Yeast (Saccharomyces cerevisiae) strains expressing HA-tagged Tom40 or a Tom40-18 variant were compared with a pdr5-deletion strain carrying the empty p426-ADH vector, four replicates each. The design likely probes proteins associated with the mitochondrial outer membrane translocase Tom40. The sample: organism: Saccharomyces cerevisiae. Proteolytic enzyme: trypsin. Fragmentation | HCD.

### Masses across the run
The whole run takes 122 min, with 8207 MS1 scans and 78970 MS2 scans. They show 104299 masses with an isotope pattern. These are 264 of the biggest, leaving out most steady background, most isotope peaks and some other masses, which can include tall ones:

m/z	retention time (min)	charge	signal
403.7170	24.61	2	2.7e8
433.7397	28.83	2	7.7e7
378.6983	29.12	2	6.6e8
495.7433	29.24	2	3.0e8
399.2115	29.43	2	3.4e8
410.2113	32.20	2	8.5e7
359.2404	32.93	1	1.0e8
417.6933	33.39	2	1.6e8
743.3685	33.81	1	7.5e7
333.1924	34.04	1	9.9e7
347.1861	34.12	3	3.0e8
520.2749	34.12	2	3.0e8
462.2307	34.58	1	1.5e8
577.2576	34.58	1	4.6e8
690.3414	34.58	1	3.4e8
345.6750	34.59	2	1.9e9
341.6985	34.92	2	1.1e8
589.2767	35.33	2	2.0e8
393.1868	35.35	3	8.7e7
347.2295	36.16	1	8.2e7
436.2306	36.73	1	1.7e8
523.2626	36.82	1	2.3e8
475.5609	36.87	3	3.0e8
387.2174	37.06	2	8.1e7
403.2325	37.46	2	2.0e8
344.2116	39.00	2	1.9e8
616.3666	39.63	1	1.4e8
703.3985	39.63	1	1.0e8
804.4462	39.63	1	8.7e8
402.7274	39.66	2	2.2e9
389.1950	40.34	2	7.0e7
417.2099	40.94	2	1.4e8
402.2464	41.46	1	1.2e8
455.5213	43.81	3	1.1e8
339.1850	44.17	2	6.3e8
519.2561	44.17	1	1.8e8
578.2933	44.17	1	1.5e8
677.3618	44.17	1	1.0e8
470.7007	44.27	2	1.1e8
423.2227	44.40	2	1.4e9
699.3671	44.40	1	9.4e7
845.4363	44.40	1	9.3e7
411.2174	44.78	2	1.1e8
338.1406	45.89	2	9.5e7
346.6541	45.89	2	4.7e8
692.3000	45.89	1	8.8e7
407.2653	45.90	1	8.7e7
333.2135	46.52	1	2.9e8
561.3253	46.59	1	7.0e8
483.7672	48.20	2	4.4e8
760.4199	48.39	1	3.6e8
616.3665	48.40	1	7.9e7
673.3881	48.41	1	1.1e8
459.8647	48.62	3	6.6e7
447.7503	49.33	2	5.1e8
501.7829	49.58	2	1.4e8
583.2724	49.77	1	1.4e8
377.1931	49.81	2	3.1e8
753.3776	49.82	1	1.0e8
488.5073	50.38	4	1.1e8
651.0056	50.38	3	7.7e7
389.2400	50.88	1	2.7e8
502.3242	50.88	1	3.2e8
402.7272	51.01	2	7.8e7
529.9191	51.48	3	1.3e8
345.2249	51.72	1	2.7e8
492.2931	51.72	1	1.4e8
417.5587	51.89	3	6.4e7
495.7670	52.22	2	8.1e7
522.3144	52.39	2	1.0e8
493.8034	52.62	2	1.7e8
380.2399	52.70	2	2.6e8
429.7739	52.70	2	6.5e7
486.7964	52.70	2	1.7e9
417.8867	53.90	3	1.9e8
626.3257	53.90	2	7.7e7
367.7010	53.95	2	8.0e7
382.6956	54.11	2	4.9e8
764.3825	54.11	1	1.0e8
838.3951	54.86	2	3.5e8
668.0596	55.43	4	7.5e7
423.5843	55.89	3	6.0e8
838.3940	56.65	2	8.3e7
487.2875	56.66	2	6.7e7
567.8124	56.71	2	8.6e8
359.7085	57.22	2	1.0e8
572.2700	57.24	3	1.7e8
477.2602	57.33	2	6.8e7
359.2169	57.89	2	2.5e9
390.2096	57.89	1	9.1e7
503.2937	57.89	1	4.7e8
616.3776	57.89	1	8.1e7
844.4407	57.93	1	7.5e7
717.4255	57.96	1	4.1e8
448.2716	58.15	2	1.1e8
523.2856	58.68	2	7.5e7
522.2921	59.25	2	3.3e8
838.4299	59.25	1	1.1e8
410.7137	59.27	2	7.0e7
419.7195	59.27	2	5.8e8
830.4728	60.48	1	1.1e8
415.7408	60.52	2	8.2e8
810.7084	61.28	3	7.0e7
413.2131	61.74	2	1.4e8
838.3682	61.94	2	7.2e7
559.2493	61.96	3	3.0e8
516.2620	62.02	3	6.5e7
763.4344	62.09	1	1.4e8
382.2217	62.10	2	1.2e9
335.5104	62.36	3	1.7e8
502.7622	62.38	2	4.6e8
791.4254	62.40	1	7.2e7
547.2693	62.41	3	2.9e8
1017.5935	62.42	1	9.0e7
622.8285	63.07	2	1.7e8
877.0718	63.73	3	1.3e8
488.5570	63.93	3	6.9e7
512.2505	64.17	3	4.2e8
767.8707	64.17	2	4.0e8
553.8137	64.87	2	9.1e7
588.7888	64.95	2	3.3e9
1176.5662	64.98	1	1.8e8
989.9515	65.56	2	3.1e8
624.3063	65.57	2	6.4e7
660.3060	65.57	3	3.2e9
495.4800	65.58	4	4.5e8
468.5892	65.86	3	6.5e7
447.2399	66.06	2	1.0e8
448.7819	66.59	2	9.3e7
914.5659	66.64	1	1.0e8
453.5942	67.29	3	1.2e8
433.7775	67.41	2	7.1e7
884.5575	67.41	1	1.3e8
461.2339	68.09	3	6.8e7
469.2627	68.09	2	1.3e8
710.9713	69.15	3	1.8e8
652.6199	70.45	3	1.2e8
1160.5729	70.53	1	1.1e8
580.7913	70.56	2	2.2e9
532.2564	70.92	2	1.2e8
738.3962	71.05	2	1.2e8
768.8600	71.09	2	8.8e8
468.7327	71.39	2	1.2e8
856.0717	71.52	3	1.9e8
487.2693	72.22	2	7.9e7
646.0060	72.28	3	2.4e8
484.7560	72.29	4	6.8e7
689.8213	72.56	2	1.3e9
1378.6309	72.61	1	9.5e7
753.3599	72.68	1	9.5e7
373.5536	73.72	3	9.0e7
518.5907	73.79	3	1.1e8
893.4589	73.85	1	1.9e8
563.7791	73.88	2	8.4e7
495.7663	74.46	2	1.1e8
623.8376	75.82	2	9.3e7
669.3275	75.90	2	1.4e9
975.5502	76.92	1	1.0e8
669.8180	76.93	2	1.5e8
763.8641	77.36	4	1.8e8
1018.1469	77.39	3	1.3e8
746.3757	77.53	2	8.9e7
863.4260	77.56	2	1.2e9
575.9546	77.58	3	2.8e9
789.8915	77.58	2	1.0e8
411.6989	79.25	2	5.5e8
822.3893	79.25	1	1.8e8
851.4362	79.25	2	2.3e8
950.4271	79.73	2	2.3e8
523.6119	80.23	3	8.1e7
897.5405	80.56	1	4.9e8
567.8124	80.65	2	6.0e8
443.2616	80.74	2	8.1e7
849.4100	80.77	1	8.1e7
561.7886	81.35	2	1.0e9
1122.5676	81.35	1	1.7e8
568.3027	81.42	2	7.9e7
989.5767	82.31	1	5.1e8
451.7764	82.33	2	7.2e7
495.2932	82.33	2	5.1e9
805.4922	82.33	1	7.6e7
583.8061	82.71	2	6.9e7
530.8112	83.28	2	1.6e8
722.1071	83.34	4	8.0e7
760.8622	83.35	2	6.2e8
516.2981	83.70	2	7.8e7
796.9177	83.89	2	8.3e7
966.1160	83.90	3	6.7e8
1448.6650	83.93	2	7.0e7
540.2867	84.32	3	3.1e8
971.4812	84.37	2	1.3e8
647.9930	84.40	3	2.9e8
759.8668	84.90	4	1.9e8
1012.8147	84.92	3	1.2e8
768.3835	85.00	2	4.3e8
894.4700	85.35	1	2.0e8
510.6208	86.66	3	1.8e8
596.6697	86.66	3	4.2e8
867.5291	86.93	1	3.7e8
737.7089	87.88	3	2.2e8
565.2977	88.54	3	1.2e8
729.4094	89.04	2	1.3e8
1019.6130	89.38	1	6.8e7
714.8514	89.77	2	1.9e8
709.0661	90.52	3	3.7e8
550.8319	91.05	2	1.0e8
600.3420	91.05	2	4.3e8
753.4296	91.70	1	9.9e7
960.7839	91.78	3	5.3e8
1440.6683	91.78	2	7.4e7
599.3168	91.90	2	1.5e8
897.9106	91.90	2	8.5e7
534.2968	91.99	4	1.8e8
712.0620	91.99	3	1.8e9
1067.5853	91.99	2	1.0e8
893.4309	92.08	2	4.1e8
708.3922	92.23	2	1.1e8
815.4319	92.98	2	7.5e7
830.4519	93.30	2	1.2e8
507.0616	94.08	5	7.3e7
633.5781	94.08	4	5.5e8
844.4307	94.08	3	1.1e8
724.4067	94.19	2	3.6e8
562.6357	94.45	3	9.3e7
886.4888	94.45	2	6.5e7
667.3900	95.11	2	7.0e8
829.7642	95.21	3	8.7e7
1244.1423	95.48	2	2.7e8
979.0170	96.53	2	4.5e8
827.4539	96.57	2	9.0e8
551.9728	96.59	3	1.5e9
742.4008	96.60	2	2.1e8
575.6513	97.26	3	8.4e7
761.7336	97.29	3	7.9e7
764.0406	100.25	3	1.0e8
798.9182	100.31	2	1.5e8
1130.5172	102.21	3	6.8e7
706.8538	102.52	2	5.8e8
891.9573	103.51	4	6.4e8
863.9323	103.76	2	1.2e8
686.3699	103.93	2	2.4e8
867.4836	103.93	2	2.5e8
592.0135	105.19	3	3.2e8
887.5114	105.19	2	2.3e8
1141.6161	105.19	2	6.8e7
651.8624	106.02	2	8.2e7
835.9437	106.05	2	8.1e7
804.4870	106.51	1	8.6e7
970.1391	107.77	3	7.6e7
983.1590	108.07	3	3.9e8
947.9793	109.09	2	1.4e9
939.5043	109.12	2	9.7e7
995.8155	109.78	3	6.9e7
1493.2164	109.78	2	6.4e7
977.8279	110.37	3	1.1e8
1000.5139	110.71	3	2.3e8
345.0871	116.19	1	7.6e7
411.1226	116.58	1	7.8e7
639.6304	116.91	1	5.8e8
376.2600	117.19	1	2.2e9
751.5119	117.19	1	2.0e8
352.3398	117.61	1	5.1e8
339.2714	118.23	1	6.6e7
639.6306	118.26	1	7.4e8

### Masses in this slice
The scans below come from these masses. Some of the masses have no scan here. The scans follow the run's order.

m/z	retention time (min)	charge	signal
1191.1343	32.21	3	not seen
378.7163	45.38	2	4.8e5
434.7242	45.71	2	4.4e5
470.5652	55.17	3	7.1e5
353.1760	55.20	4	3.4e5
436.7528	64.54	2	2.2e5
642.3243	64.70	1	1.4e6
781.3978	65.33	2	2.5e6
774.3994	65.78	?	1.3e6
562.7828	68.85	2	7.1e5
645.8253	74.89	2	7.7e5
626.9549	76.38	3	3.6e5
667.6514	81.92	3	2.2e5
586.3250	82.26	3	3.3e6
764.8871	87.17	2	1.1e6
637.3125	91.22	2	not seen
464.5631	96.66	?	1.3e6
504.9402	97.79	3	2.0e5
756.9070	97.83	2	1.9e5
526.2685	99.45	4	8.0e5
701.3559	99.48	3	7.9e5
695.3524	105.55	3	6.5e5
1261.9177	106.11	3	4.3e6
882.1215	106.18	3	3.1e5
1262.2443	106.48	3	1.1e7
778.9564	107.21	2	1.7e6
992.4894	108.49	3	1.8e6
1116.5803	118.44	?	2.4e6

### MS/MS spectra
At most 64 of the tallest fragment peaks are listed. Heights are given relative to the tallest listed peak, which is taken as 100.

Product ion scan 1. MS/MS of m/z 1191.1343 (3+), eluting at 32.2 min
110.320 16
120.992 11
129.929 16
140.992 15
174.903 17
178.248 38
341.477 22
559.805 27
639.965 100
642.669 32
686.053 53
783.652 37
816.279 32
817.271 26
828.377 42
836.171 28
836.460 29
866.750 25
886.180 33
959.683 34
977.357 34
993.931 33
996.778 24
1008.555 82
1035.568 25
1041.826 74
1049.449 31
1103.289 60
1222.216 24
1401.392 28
Plausible peptides: no confident match

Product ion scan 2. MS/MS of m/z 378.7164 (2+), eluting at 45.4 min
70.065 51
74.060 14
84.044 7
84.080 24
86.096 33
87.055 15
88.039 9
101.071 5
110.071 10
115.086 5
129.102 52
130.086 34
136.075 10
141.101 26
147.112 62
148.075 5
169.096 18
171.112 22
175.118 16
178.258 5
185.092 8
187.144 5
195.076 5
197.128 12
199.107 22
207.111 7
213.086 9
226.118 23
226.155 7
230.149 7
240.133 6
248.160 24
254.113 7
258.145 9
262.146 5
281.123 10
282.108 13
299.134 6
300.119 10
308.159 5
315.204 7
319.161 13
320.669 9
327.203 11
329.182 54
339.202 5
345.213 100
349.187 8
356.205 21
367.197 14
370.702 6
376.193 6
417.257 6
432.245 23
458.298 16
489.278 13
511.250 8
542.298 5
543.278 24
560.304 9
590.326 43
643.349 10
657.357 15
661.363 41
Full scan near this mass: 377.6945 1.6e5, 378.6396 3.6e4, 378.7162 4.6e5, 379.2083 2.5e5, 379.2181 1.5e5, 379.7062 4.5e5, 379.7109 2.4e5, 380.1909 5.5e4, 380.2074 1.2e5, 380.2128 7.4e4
Plausible peptides:
1. VPQSTPK 85%
2. VPQSPTK 10%
The order of two neighbouring residues is in doubt.
Peaks accounted for, assuming the first:
* 345.213 = y3
* 147.112 = y1
* 329.182 = y6++
* 129.102 = y1-H2O
* 70.065 = Imm-P
* 130.086 = y1-NH3
* 84.080 = Imm-K-NH3
* 543.278 = y5-NH3
* 432.245 = y4
* 657.357 = y6
* 74.060 = Imm-T
* 197.128 = b2
* 327.203 = y3-H2O
* 560.304 = y5
* 320.669 = y6-NH3++
* 511.250 = internal PQSTP
* 226.155 = y2-H2O
* 84.044 = Imm-Q-NH3
* 101.071 = Imm-Q
* 308.159 = b3-NH3
* 542.298 = y5-H2O

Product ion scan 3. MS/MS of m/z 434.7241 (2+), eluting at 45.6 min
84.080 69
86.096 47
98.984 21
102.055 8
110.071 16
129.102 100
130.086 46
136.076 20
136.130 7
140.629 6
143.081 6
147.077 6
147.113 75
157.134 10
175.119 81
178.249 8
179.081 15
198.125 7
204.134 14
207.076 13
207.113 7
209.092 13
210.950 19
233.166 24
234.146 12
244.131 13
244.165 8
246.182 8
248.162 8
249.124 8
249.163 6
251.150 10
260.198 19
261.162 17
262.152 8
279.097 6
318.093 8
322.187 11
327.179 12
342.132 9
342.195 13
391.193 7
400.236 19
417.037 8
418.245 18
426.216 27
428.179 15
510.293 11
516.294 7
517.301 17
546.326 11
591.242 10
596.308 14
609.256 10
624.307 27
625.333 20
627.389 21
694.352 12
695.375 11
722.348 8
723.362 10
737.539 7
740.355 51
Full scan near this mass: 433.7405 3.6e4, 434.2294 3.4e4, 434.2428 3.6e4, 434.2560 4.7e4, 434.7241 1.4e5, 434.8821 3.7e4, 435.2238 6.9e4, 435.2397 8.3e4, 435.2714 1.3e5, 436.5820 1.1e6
Plausible peptides:
1. KDDSYLK 98%
Peaks accounted for:
* 129.102 = y1-H2O
* 147.113 = y1
* 84.080 = Imm-K-NH3
* 740.355 = y6
* 86.096 = Imm-L/I
* 130.086 = y1-NH3
* 426.216 = parent-NH3++
* 625.333 = y5
* 136.076 = Imm-Y
* 260.198 = y2
* 428.179 = b4-H2O
* 244.131 = b2
* 510.293 = y4
* 609.256 = b5
* 591.242 = b5-H2O
* 342.132 = b3-NH3
* 722.348 = b6
* 318.093 = internal DDS

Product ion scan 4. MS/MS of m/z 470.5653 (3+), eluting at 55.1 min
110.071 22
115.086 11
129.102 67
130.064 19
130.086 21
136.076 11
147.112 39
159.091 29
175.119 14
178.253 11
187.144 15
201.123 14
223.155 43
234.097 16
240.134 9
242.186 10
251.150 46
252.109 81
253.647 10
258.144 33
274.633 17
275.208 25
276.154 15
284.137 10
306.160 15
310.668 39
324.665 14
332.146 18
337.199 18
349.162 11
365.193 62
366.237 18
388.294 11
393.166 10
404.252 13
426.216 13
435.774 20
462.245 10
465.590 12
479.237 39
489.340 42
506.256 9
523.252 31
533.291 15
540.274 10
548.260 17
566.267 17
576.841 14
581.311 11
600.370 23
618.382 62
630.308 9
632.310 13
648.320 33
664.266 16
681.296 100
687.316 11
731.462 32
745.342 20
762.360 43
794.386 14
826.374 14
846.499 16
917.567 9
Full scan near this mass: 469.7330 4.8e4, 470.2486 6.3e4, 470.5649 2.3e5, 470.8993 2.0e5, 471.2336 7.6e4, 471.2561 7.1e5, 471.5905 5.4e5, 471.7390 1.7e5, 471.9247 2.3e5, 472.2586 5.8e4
Plausible peptides:
1. GGHIPWNDEKEK 99%
Peaks accounted for:
* 252.109 = b3
* 129.102 = y1-H2O
* 365.193 = b4
* 762.360 = b7
* 147.112 = y1
* 648.320 = b6
* 258.144 = y2-H2O
* 523.252 = y8++
* 159.091 = Imm-W
* 110.071 = Imm-H
* 130.086 = y1-NH3
* 745.342 = b7-NH3
* 337.199 = a4
* 234.097 = b3-H2O
* 276.154 = y2
* 533.291 = y4
* 324.665 = b6++
* 404.252 = y3
* 462.245 = b5
* 630.308 = b6-H2O

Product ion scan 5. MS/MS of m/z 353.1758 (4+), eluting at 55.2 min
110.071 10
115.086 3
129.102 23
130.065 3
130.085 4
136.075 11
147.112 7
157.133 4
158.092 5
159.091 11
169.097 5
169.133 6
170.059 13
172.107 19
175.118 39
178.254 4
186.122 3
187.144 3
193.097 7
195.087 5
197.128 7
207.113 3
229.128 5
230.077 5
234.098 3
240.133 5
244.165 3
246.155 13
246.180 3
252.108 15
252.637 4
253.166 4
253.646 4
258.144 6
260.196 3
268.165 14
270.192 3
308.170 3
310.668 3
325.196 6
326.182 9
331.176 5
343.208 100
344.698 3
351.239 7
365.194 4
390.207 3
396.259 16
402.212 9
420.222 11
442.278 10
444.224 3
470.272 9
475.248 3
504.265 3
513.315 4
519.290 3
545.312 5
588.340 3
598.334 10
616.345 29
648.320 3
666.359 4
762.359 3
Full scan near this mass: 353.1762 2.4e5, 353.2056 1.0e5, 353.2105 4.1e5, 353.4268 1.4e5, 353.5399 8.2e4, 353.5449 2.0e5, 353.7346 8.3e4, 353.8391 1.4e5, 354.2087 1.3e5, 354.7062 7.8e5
Same neutral mass as scan 4, in a different charge state and at about the same time. The peaks in common include that scan's b3, b4, b6, b7 and y1.
Plausible peptides:
1. GGHIPWNDEKEK 90%
Peaks accounted for:
* 129.102 = y1-H2O
* 252.108 = b3
* 159.091 = Imm-W
* 110.071 = Imm-H
* 147.112 = y1
* 258.144 = y2-H2O
* 130.085 = y1-NH3
* 365.194 = b4
* 234.098 = b3-H2O
* 648.320 = b6
* 762.359 = b7

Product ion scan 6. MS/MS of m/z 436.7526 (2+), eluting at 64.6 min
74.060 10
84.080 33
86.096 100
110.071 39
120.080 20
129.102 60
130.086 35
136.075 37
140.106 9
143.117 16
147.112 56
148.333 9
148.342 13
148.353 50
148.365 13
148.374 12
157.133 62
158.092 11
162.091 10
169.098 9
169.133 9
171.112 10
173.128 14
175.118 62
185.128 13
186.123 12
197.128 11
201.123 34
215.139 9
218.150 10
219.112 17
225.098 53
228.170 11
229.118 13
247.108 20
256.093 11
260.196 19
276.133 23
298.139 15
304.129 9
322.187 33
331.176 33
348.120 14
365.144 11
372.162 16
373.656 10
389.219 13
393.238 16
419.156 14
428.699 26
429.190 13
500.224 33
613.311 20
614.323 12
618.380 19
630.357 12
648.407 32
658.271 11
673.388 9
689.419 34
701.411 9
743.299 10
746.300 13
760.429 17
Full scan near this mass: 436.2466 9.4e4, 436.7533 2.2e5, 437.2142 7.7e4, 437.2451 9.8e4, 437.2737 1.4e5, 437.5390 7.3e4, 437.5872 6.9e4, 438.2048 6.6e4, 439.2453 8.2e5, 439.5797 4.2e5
Plausible peptides:
1. SHFQIIK 99%
Peaks accounted for:
* 86.096 = Imm-L/I
* 129.102 = y1-H2O
* 147.112 = y1
* 225.098 = b2
* 110.071 = Imm-H
* 130.086 = y1-NH3
* 84.080 = Imm-K-NH3
* 500.224 = b4
* 648.407 = y5
* 613.311 = b5
* 120.080 = Imm-F
* 260.196 = y2
* 372.162 = b3
* 393.238 = y6++
* 389.219 = internal FQI

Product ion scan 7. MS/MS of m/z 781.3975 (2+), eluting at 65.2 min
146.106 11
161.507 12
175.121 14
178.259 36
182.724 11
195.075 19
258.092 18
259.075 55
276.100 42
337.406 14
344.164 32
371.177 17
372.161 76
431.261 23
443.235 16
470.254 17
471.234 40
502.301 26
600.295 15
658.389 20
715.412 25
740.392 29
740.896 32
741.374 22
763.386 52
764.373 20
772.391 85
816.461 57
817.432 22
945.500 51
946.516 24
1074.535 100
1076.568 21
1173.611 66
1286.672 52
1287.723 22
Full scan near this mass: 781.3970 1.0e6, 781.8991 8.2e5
Plausible peptides:
1. QM(ox)IVEETGGVAGQVK 99%
Peaks accounted for:
* 1074.535 = y11
* 772.391 = parent-H2O++
* 372.161 = b3-NH3
* 1173.611 = y12
* 816.461 = y9
* 259.075 = b2-NH3
* 1286.672 = y13
* 945.500 = y10
* 276.100 = b2
* 471.234 = b4-NH3
* 502.301 = y5
* 715.412 = y8
* 431.261 = y4
* 658.389 = y7
* 258.092 = b2-H2O
* 371.177 = b3-H2O

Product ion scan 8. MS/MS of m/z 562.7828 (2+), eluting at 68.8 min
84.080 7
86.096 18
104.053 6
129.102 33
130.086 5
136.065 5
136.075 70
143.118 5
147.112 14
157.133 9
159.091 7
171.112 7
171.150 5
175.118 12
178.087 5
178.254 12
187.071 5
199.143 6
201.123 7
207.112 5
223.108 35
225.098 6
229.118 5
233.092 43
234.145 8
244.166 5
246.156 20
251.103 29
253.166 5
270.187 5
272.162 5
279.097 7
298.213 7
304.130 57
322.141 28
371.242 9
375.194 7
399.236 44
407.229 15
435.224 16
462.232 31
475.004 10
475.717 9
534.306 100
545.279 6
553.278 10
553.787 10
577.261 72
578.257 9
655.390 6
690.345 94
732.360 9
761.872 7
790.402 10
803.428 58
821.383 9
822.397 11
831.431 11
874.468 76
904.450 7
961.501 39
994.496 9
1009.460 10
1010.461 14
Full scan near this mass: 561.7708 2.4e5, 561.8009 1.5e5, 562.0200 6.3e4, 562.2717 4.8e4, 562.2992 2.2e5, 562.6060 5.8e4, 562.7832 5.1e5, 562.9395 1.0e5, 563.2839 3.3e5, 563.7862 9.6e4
Plausible peptides:
1. YSALIDSEAR 99%
Peaks accounted for:
* 690.345 = y6
* 874.468 = y8
* 577.261 = y5
* 136.075 = Imm-Y
* 803.428 = y7
* 304.130 = b3-H2O
* 233.092 = b2-H2O
* 961.501 = y9
* 223.108 = a2
* 462.232 = y4
* 251.103 = b2
* 322.141 = b3
* 246.156 = y2
* 86.096 = Imm-L/I
* 435.224 = b4
* 407.229 = a4
* 175.118 = y1
* 553.787 = parent-H2O++
* 732.360 = b7-H2O
* 298.213 = internal ALI
* 201.123 = internal ID-CO
* 375.194 = y3
* 272.162 = internal SAL
* 229.118 = internal ID

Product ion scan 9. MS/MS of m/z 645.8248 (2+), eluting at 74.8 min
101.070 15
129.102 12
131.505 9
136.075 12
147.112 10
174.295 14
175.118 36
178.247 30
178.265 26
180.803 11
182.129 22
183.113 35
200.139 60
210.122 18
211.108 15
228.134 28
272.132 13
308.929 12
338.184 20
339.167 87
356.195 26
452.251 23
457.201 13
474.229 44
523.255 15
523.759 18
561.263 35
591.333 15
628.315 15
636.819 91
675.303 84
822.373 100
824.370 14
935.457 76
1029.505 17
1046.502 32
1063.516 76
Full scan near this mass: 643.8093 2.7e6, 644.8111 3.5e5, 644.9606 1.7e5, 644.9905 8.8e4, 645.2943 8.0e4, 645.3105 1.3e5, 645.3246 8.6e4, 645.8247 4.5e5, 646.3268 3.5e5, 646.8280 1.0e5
Plausible peptides:
1. QVQLFNSPSDR 99%
Peaks accounted for:
* 822.373 = y7
* 636.819 = parent-H2O++
* 339.167 = b3-NH3
* 675.303 = y6
* 935.457 = y8
* 1063.516 = y9
* 200.139 = a2
* 474.229 = y4
* 175.118 = y1
* 561.263 = y5
* 228.134 = b2
* 356.195 = b3
* 452.251 = b4-NH3
* 338.184 = b3-H2O
* 523.759 = y9-H2O++ M+1
* 210.122 = b2-H2O
* 211.108 = b2-NH3
* 523.255 = y9-H2O++
* 101.070 = a1
* 457.201 = y4-NH3
* 272.132 = y2-H2O

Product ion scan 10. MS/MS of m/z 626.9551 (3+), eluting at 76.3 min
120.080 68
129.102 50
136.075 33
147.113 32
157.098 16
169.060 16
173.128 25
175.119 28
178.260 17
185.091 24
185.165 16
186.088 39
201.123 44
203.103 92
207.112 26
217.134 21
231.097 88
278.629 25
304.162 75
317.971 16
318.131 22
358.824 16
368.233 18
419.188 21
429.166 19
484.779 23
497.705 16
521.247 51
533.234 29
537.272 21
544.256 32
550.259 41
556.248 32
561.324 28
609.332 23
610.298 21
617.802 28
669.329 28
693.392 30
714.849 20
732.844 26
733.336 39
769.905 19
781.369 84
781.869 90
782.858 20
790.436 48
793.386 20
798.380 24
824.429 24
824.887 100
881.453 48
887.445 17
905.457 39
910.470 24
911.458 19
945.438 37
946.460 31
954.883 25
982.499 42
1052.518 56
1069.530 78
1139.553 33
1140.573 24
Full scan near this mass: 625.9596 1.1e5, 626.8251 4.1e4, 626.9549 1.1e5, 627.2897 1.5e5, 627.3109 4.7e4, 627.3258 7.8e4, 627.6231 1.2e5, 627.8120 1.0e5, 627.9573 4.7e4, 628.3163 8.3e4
Plausible peptides:
1. TESPFEDKFEIHDER 99%
Peaks accounted for:
* 824.887 = y13++
* 203.103 = a2
* 781.869 = y12++ M+1
* 231.097 = b2
* 781.369 = y12++
* 304.162 = y2
* 120.080 = Imm-F
* 521.247 = y12+++
* 550.259 = y13+++
* 945.438 = y7
* 556.248 = y4
* 175.119 = y1
* 669.329 = y5
* 732.844 = y11++
* 278.629 = y4++
* 798.380 = y6
* 318.131 = b3
* 419.188 = y3
* 537.272 = y8++

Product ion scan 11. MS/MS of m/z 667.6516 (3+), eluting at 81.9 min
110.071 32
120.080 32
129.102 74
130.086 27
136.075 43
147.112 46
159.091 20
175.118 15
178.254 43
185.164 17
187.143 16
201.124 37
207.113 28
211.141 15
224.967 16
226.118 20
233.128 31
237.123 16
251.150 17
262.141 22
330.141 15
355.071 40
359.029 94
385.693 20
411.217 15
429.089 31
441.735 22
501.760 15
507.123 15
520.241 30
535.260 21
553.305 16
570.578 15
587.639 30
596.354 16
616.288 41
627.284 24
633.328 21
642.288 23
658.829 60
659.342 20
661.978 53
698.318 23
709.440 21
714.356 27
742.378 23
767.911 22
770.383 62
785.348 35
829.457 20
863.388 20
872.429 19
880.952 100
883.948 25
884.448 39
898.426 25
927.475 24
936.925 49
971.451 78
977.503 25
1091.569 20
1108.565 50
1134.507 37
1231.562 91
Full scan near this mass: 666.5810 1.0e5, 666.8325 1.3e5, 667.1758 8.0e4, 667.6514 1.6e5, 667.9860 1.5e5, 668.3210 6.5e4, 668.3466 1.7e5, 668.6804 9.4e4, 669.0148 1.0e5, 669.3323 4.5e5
Plausible peptides:
1. KFEDIHPYSVSYSWDK 99%
Peaks accounted for:
* 1231.562 = y10
* 971.451 = y8
* 129.102 = y1-H2O
* 770.383 = b6
* 661.978 = parent-NH3+++
* 936.925 = y15++
* 147.112 = y1
* 136.075 = Imm-Y
* 616.288 = y10++
* 1134.507 = y9
* 785.348 = y6
* 120.080 = Imm-F
* 110.071 = Imm-H
* 520.241 = b4
* 130.086 = y1-NH3
* 698.318 = y5
* 262.141 = y2
* 535.260 = y4
* 633.328 = b5
* 159.091 = Imm-W
* 385.693 = b6++
* 863.388 = y14++

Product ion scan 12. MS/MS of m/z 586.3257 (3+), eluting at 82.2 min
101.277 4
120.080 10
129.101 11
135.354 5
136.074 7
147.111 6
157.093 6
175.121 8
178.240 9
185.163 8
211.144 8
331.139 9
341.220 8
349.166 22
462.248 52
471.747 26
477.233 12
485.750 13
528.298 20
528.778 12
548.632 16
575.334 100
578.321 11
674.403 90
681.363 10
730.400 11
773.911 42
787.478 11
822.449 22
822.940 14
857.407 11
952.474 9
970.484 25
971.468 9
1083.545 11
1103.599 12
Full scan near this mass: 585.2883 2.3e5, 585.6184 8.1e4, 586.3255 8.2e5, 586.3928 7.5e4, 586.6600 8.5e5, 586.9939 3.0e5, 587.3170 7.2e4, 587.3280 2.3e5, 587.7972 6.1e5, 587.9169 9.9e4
Plausible peptides:
1. LPSVEKDSNIVILC[+71.0371]R 90%
Peaks accounted for:
* 575.334 = y4
* 674.403 = y5
* 462.248 = y3
* 773.911 = y13++
* 970.484 = b9
* 349.166 = y2
* 822.449 = y14++
* 548.632 = y14+++
* 485.750 = b9++
* 1103.599 = y9
* 477.233 = b9-NH3++
* 730.400 = y12++
* 787.478 = y6
* 952.474 = b9-H2O
* 211.144 = b2
* 175.121 = y1

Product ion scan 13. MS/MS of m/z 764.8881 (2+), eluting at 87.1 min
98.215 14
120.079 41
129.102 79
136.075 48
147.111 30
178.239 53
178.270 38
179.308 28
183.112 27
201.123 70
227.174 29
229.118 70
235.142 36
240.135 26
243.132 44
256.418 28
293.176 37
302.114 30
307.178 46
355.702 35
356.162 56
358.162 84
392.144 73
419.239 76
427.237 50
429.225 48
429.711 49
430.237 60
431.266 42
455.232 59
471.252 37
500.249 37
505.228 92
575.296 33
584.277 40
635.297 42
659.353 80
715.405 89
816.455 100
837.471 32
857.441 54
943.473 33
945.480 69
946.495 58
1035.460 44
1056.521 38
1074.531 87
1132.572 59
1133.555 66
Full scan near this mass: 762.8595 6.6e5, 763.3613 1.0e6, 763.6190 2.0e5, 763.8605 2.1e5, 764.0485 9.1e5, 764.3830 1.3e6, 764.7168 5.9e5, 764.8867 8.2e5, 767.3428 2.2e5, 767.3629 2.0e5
Relative to scan 7, this peptide measures about 33.02 Da lighter. The peaks in common include that scan's y4, y8, y9 and y11.
Plausible peptides:
1. (pyro)-QMIVEETGGVAGQVK 99%
Peaks accounted for:
* 816.455 = y9
* 715.405 = y8
* 1074.531 = y11
* 358.162 = internal VEE
* 129.102 = y1-H2O
* 455.232 = b4
* 356.162 = b3
* 427.237 = a4
* 431.266 = y4
* 584.277 = b5
* 1056.521 = y11-H2O
* 147.111 = y1

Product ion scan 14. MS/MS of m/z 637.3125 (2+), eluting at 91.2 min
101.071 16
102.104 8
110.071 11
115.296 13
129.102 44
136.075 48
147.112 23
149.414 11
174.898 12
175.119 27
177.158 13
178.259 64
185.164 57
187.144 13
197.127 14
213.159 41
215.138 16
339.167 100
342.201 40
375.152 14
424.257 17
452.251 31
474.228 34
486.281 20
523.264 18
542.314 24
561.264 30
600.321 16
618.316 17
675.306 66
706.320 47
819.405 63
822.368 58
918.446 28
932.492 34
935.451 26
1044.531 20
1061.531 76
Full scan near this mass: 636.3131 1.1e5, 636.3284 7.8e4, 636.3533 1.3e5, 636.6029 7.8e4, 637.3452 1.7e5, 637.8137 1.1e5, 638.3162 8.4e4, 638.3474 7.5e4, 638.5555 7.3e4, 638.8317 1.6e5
Compared with scan 9, the neutral mass is about 17.02 Da lighter. Shared peaks include that scan's y1, y4, y5, y6, y7 and y8. Shifted by that mass: scan 9's b3 to 339.167.
Plausible peptides:
1. (pyro)-QVQLFNSPSDR 99%
Peaks accounted for:
* 339.167 = b3
* 675.306 = y6
* 822.368 = y7
* 474.228 = y4
* 452.251 = b4
* 561.264 = y5
* 175.119 = y1
* 935.451 = y8
* 523.264 = y9-H2O++
* 424.257 = a4
* 101.071 = Imm-Q

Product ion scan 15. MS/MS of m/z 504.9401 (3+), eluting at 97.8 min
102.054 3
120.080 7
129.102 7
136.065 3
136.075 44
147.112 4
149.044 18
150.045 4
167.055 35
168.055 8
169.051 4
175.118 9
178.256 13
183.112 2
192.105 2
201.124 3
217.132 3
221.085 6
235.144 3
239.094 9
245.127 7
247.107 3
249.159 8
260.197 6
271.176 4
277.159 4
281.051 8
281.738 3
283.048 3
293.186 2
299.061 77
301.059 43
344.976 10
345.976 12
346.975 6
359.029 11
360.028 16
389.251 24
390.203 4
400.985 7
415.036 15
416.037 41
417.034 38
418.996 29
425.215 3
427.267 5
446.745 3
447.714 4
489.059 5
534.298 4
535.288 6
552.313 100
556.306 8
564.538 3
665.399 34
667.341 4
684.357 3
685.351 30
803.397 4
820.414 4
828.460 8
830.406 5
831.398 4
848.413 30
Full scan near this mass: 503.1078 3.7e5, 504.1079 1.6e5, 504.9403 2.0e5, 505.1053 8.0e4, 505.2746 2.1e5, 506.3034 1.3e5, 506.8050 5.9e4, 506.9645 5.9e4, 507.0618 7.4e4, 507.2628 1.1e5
Plausible peptides:
1. KNALEEYIYTLR 99%
Peaks accounted for:
* 552.313 = y4
* 136.075 = Imm-Y
* 665.399 = y5
* 685.351 = b6
* 848.413 = b7
* 389.251 = y3
* 175.118 = y1
* 556.306 = b5
* 828.460 = y6
* 535.288 = y4-NH3
* 427.267 = b4
* 830.406 = b7-H2O
* 667.341 = b6-H2O
* 534.298 = y4-H2O
* 271.176 = y2-NH3
* 820.414 = a7
* 102.054 = Imm-E

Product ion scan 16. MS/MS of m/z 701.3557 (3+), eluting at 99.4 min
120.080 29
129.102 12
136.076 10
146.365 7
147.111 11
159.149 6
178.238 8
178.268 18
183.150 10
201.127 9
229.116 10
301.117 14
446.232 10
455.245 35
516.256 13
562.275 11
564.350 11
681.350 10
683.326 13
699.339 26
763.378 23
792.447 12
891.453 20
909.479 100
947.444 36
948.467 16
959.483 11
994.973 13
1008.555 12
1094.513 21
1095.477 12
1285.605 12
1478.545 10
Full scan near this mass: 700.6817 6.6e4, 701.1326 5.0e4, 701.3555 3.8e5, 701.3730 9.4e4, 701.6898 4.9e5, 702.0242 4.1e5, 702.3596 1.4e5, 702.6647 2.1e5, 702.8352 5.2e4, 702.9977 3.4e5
Plausible peptides:
1. IN(deam)GQFGTVEFVPIHFMHK 90%
Peaks accounted for:
* 909.479 = y7
* 947.444 = b9
* 455.245 = y7++
* 120.080 = Imm-F
* 699.339 = y5
* 1094.513 = b10
* 994.973 = y17++
* 129.102 = y1-H2O
* 1008.555 = y8
* 147.111 = y1
* 562.275 = y4
* 229.116 = b2
* 201.127 = a2

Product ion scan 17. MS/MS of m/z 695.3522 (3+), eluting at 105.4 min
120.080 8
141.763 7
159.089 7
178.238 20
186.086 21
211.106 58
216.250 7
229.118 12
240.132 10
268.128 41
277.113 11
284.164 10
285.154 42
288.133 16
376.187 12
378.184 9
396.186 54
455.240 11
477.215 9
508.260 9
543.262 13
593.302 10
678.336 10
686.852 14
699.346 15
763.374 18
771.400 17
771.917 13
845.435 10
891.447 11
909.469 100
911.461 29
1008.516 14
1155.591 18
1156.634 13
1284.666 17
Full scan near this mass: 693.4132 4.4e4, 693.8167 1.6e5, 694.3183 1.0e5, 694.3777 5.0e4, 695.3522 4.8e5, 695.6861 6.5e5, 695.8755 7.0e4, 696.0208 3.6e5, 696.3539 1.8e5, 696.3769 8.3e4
Plausible peptides:
1. IN(-nh3)GQFGTVEFVPIHFMHK 40%
2. other 60%
Peaks accounted for:
* 909.469 = y7
* 211.106 = b2
* 396.186 = b4
* 268.128 = b3
* 186.086 = internal GQ
* 1155.591 = y9
* 1284.666 = y10
* 771.400 = y13++
* 699.346 = y5
* 543.262 = b5
* 229.118 = internal VE
* 376.187 = internal VEF
* 455.240 = y7++
* 240.132 = a3
* 378.184 = b4-H2O
* 120.080 = Imm-F

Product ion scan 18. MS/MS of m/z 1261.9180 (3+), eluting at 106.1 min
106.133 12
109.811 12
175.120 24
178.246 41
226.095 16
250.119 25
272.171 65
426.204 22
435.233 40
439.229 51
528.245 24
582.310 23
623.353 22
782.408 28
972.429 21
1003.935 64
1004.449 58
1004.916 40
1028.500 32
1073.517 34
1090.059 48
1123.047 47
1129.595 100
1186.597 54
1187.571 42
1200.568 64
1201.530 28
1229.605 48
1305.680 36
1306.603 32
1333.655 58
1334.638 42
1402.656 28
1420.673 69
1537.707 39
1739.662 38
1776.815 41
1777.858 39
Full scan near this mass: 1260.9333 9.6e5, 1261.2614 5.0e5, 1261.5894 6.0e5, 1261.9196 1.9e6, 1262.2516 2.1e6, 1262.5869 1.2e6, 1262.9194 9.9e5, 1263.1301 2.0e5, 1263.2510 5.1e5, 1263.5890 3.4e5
Plausible peptides:
1. RVEENGTWTLFSPTSAPGLSDC[+71.0371]YGDEFEALYTR picked at isotope +1 90%
Peaks accounted for:
* 1420.673 = b12
* 1003.935 = y17++
* 1200.568 = y10
* 1333.655 = b11
* 1186.597 = b10
* 439.229 = y3
* 1073.517 = b9
* 1028.500 = y8
* 1402.656 = b12-H2O
* 175.120 = y1
* 528.245 = b9-H2O++
* 623.353 = y5

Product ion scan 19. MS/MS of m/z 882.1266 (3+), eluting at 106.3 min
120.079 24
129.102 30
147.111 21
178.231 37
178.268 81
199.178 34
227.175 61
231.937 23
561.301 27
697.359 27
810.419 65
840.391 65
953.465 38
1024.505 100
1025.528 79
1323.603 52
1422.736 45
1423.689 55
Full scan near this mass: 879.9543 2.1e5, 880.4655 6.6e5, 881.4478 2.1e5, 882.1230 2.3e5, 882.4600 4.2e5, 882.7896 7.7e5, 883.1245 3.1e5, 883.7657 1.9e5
Plausible peptides:
1. DLKPENILLDANGNIALC[+71.0371]DFGLSK 90%
Peaks accounted for:
* 1024.505 = y9
* 810.419 = b7
* 840.391 = y7
* 953.465 = y8
* 129.102 = y1-H2O
* 697.359 = b6
* 120.079 = Imm-F
* 147.111 = y1

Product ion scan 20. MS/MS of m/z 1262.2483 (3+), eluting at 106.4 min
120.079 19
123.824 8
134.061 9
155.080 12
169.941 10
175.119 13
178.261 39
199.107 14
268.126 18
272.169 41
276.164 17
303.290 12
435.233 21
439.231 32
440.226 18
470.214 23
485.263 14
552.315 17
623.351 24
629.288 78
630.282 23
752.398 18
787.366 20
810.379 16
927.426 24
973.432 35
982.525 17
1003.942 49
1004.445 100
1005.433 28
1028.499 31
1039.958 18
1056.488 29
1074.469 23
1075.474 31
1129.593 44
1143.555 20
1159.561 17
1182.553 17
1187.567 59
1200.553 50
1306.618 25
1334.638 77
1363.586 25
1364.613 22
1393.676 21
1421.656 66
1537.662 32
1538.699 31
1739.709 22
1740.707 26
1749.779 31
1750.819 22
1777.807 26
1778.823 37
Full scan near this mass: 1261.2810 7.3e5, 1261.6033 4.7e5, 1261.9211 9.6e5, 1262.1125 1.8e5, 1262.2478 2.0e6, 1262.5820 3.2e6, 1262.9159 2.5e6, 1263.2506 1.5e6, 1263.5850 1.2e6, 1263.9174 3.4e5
Plausible peptides:
1. RVEEN[+0.9840]GTWTLFSPTSAPGLSDC[+71.0371]YGDEFEALYTR picked at isotope +1 90%
Peaks accounted for:
* 1004.445 = y17++ M+1
* 629.288 = b5
* 1334.638 = b11
* 1421.656 = b12
* 1187.567 = b10
* 1200.553 = y10
* 1003.942 = y17++
* 1778.823 = b16 M+1
* 973.432 = b8
* 1537.662 = y12
* 439.231 = y3
* 1075.474 = b9 M+1
* 1028.499 = y8
* 1056.488 = b9-H2O
* 1777.807 = b16
* 1740.707 = y14 M+1
* 623.351 = y5
* 1074.469 = b9
* 1739.709 = y14
* 1393.676 = a12
* 787.366 = b7
* 120.079 = b2-NH3++
* 752.398 = y6
* 276.164 = y2
* 552.315 = y4
* 1182.553 = y10-H2O
* 810.379 = b14++
* 199.107 = internal PT
* 175.119 = y1
* 155.080 = internal PG

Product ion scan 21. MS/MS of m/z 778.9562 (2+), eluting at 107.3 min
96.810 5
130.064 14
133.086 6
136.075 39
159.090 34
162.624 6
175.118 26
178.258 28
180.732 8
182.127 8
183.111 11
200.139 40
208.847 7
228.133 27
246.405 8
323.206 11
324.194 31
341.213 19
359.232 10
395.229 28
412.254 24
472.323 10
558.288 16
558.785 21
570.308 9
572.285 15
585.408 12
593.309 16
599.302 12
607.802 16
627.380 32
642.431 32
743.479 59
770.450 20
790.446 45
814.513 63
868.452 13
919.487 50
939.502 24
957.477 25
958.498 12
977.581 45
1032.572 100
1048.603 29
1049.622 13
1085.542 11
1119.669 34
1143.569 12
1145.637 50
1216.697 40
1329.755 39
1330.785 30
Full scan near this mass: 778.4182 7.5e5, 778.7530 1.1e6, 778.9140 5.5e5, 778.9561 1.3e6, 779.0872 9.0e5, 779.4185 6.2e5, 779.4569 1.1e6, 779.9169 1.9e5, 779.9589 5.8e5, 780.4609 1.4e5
Plausible peptides:
1. QVLAILEYPEILR 99%
Peaks accounted for:
* 1032.572 = y8
* 919.487 = y7
* 1145.637 = y9
* 790.446 = y6
* 1216.697 = y10
* 200.139 = a2
* 1329.755 = y11
* 136.075 = Imm-Y
* 627.380 = y5
* 324.194 = b3-NH3
* 395.229 = b4-NH3
* 228.133 = b2
* 175.118 = y1
* 412.254 = b4
* 770.450 = parent-NH3++
* 341.213 = b3
* 323.206 = b3-H2O

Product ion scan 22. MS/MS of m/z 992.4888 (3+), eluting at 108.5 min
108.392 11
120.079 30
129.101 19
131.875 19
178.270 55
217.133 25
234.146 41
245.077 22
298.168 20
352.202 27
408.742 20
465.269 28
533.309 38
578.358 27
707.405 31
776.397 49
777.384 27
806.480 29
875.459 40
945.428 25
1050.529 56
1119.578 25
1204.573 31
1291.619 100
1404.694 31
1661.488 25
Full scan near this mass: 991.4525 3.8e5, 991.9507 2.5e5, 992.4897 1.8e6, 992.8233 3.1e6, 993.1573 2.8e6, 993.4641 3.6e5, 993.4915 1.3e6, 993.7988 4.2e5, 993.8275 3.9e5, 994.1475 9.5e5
Plausible peptides:
1. TIHIIEVDESFDATLSDDVVDQWLSK 90%
Peaks accounted for:
* 1291.619 = y11
* 1050.529 = b9
* 776.397 = y6
* 234.146 = y2
* 875.459 = y7
* 533.309 = y4
* 707.405 = b6
* 1404.694 = y12
* 1204.573 = y10
* 120.079 = Imm-F
* 806.480 = b7
* 578.358 = b5
* 777.384 = b14-H2O++
* 352.202 = b3
* 1119.578 = b10-H2O
* 245.077 = internal DE
* 129.101 = y1-H2O

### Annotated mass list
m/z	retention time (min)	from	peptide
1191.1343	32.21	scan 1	unlabelled
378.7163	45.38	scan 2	VPQSTPK
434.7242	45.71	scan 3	KDDSYLK
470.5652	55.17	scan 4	GGHIPWNDEKEK
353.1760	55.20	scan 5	GGHIPWNDEKEK
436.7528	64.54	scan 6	SHFQIIK
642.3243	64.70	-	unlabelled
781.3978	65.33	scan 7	QM(ox)IVEETGGVAGQVK
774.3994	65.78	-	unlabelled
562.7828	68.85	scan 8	YSALIDSEAR
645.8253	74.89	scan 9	QVQLFNSPSDR
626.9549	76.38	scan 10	TESPFEDKFEIHDER
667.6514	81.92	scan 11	KFEDIHPYSVSYSWDK
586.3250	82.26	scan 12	LPSVEKDSNIVILC[+71.0371]R
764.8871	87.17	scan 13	(pyro)-QMIVEETGGVAGQVK
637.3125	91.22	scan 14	(pyro)-QVQLFNSPSDR
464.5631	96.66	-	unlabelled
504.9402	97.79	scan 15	KNALEEYIYTLR
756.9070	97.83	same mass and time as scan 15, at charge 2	KNALEEYIYTLR
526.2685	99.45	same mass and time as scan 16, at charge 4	IN(deam)GQFGTVEFVPIHFMHK
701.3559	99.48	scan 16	IN(deam)GQFGTVEFVPIHFMHK
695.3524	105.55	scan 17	IN(-nh3)GQFGTVEFVPIHFMHK (only a guess)
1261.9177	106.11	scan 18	RVEENGTWTLFSPTSAPGLSDC[+71.0371]YGDEFEALYTR picked at isotope +1
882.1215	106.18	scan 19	DLKPENILLDANGNIALC[+71.0371]DFGLSK
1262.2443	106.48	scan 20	RVEEN[+0.9840]GTWTLFSPTSAPGLSDC[+71.0371]YGDEFEALYTR picked at isotope +1
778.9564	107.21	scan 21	QVLAILEYPEILR
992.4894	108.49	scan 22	TIHIIEVDESFDATLSDDVVDQWLSK
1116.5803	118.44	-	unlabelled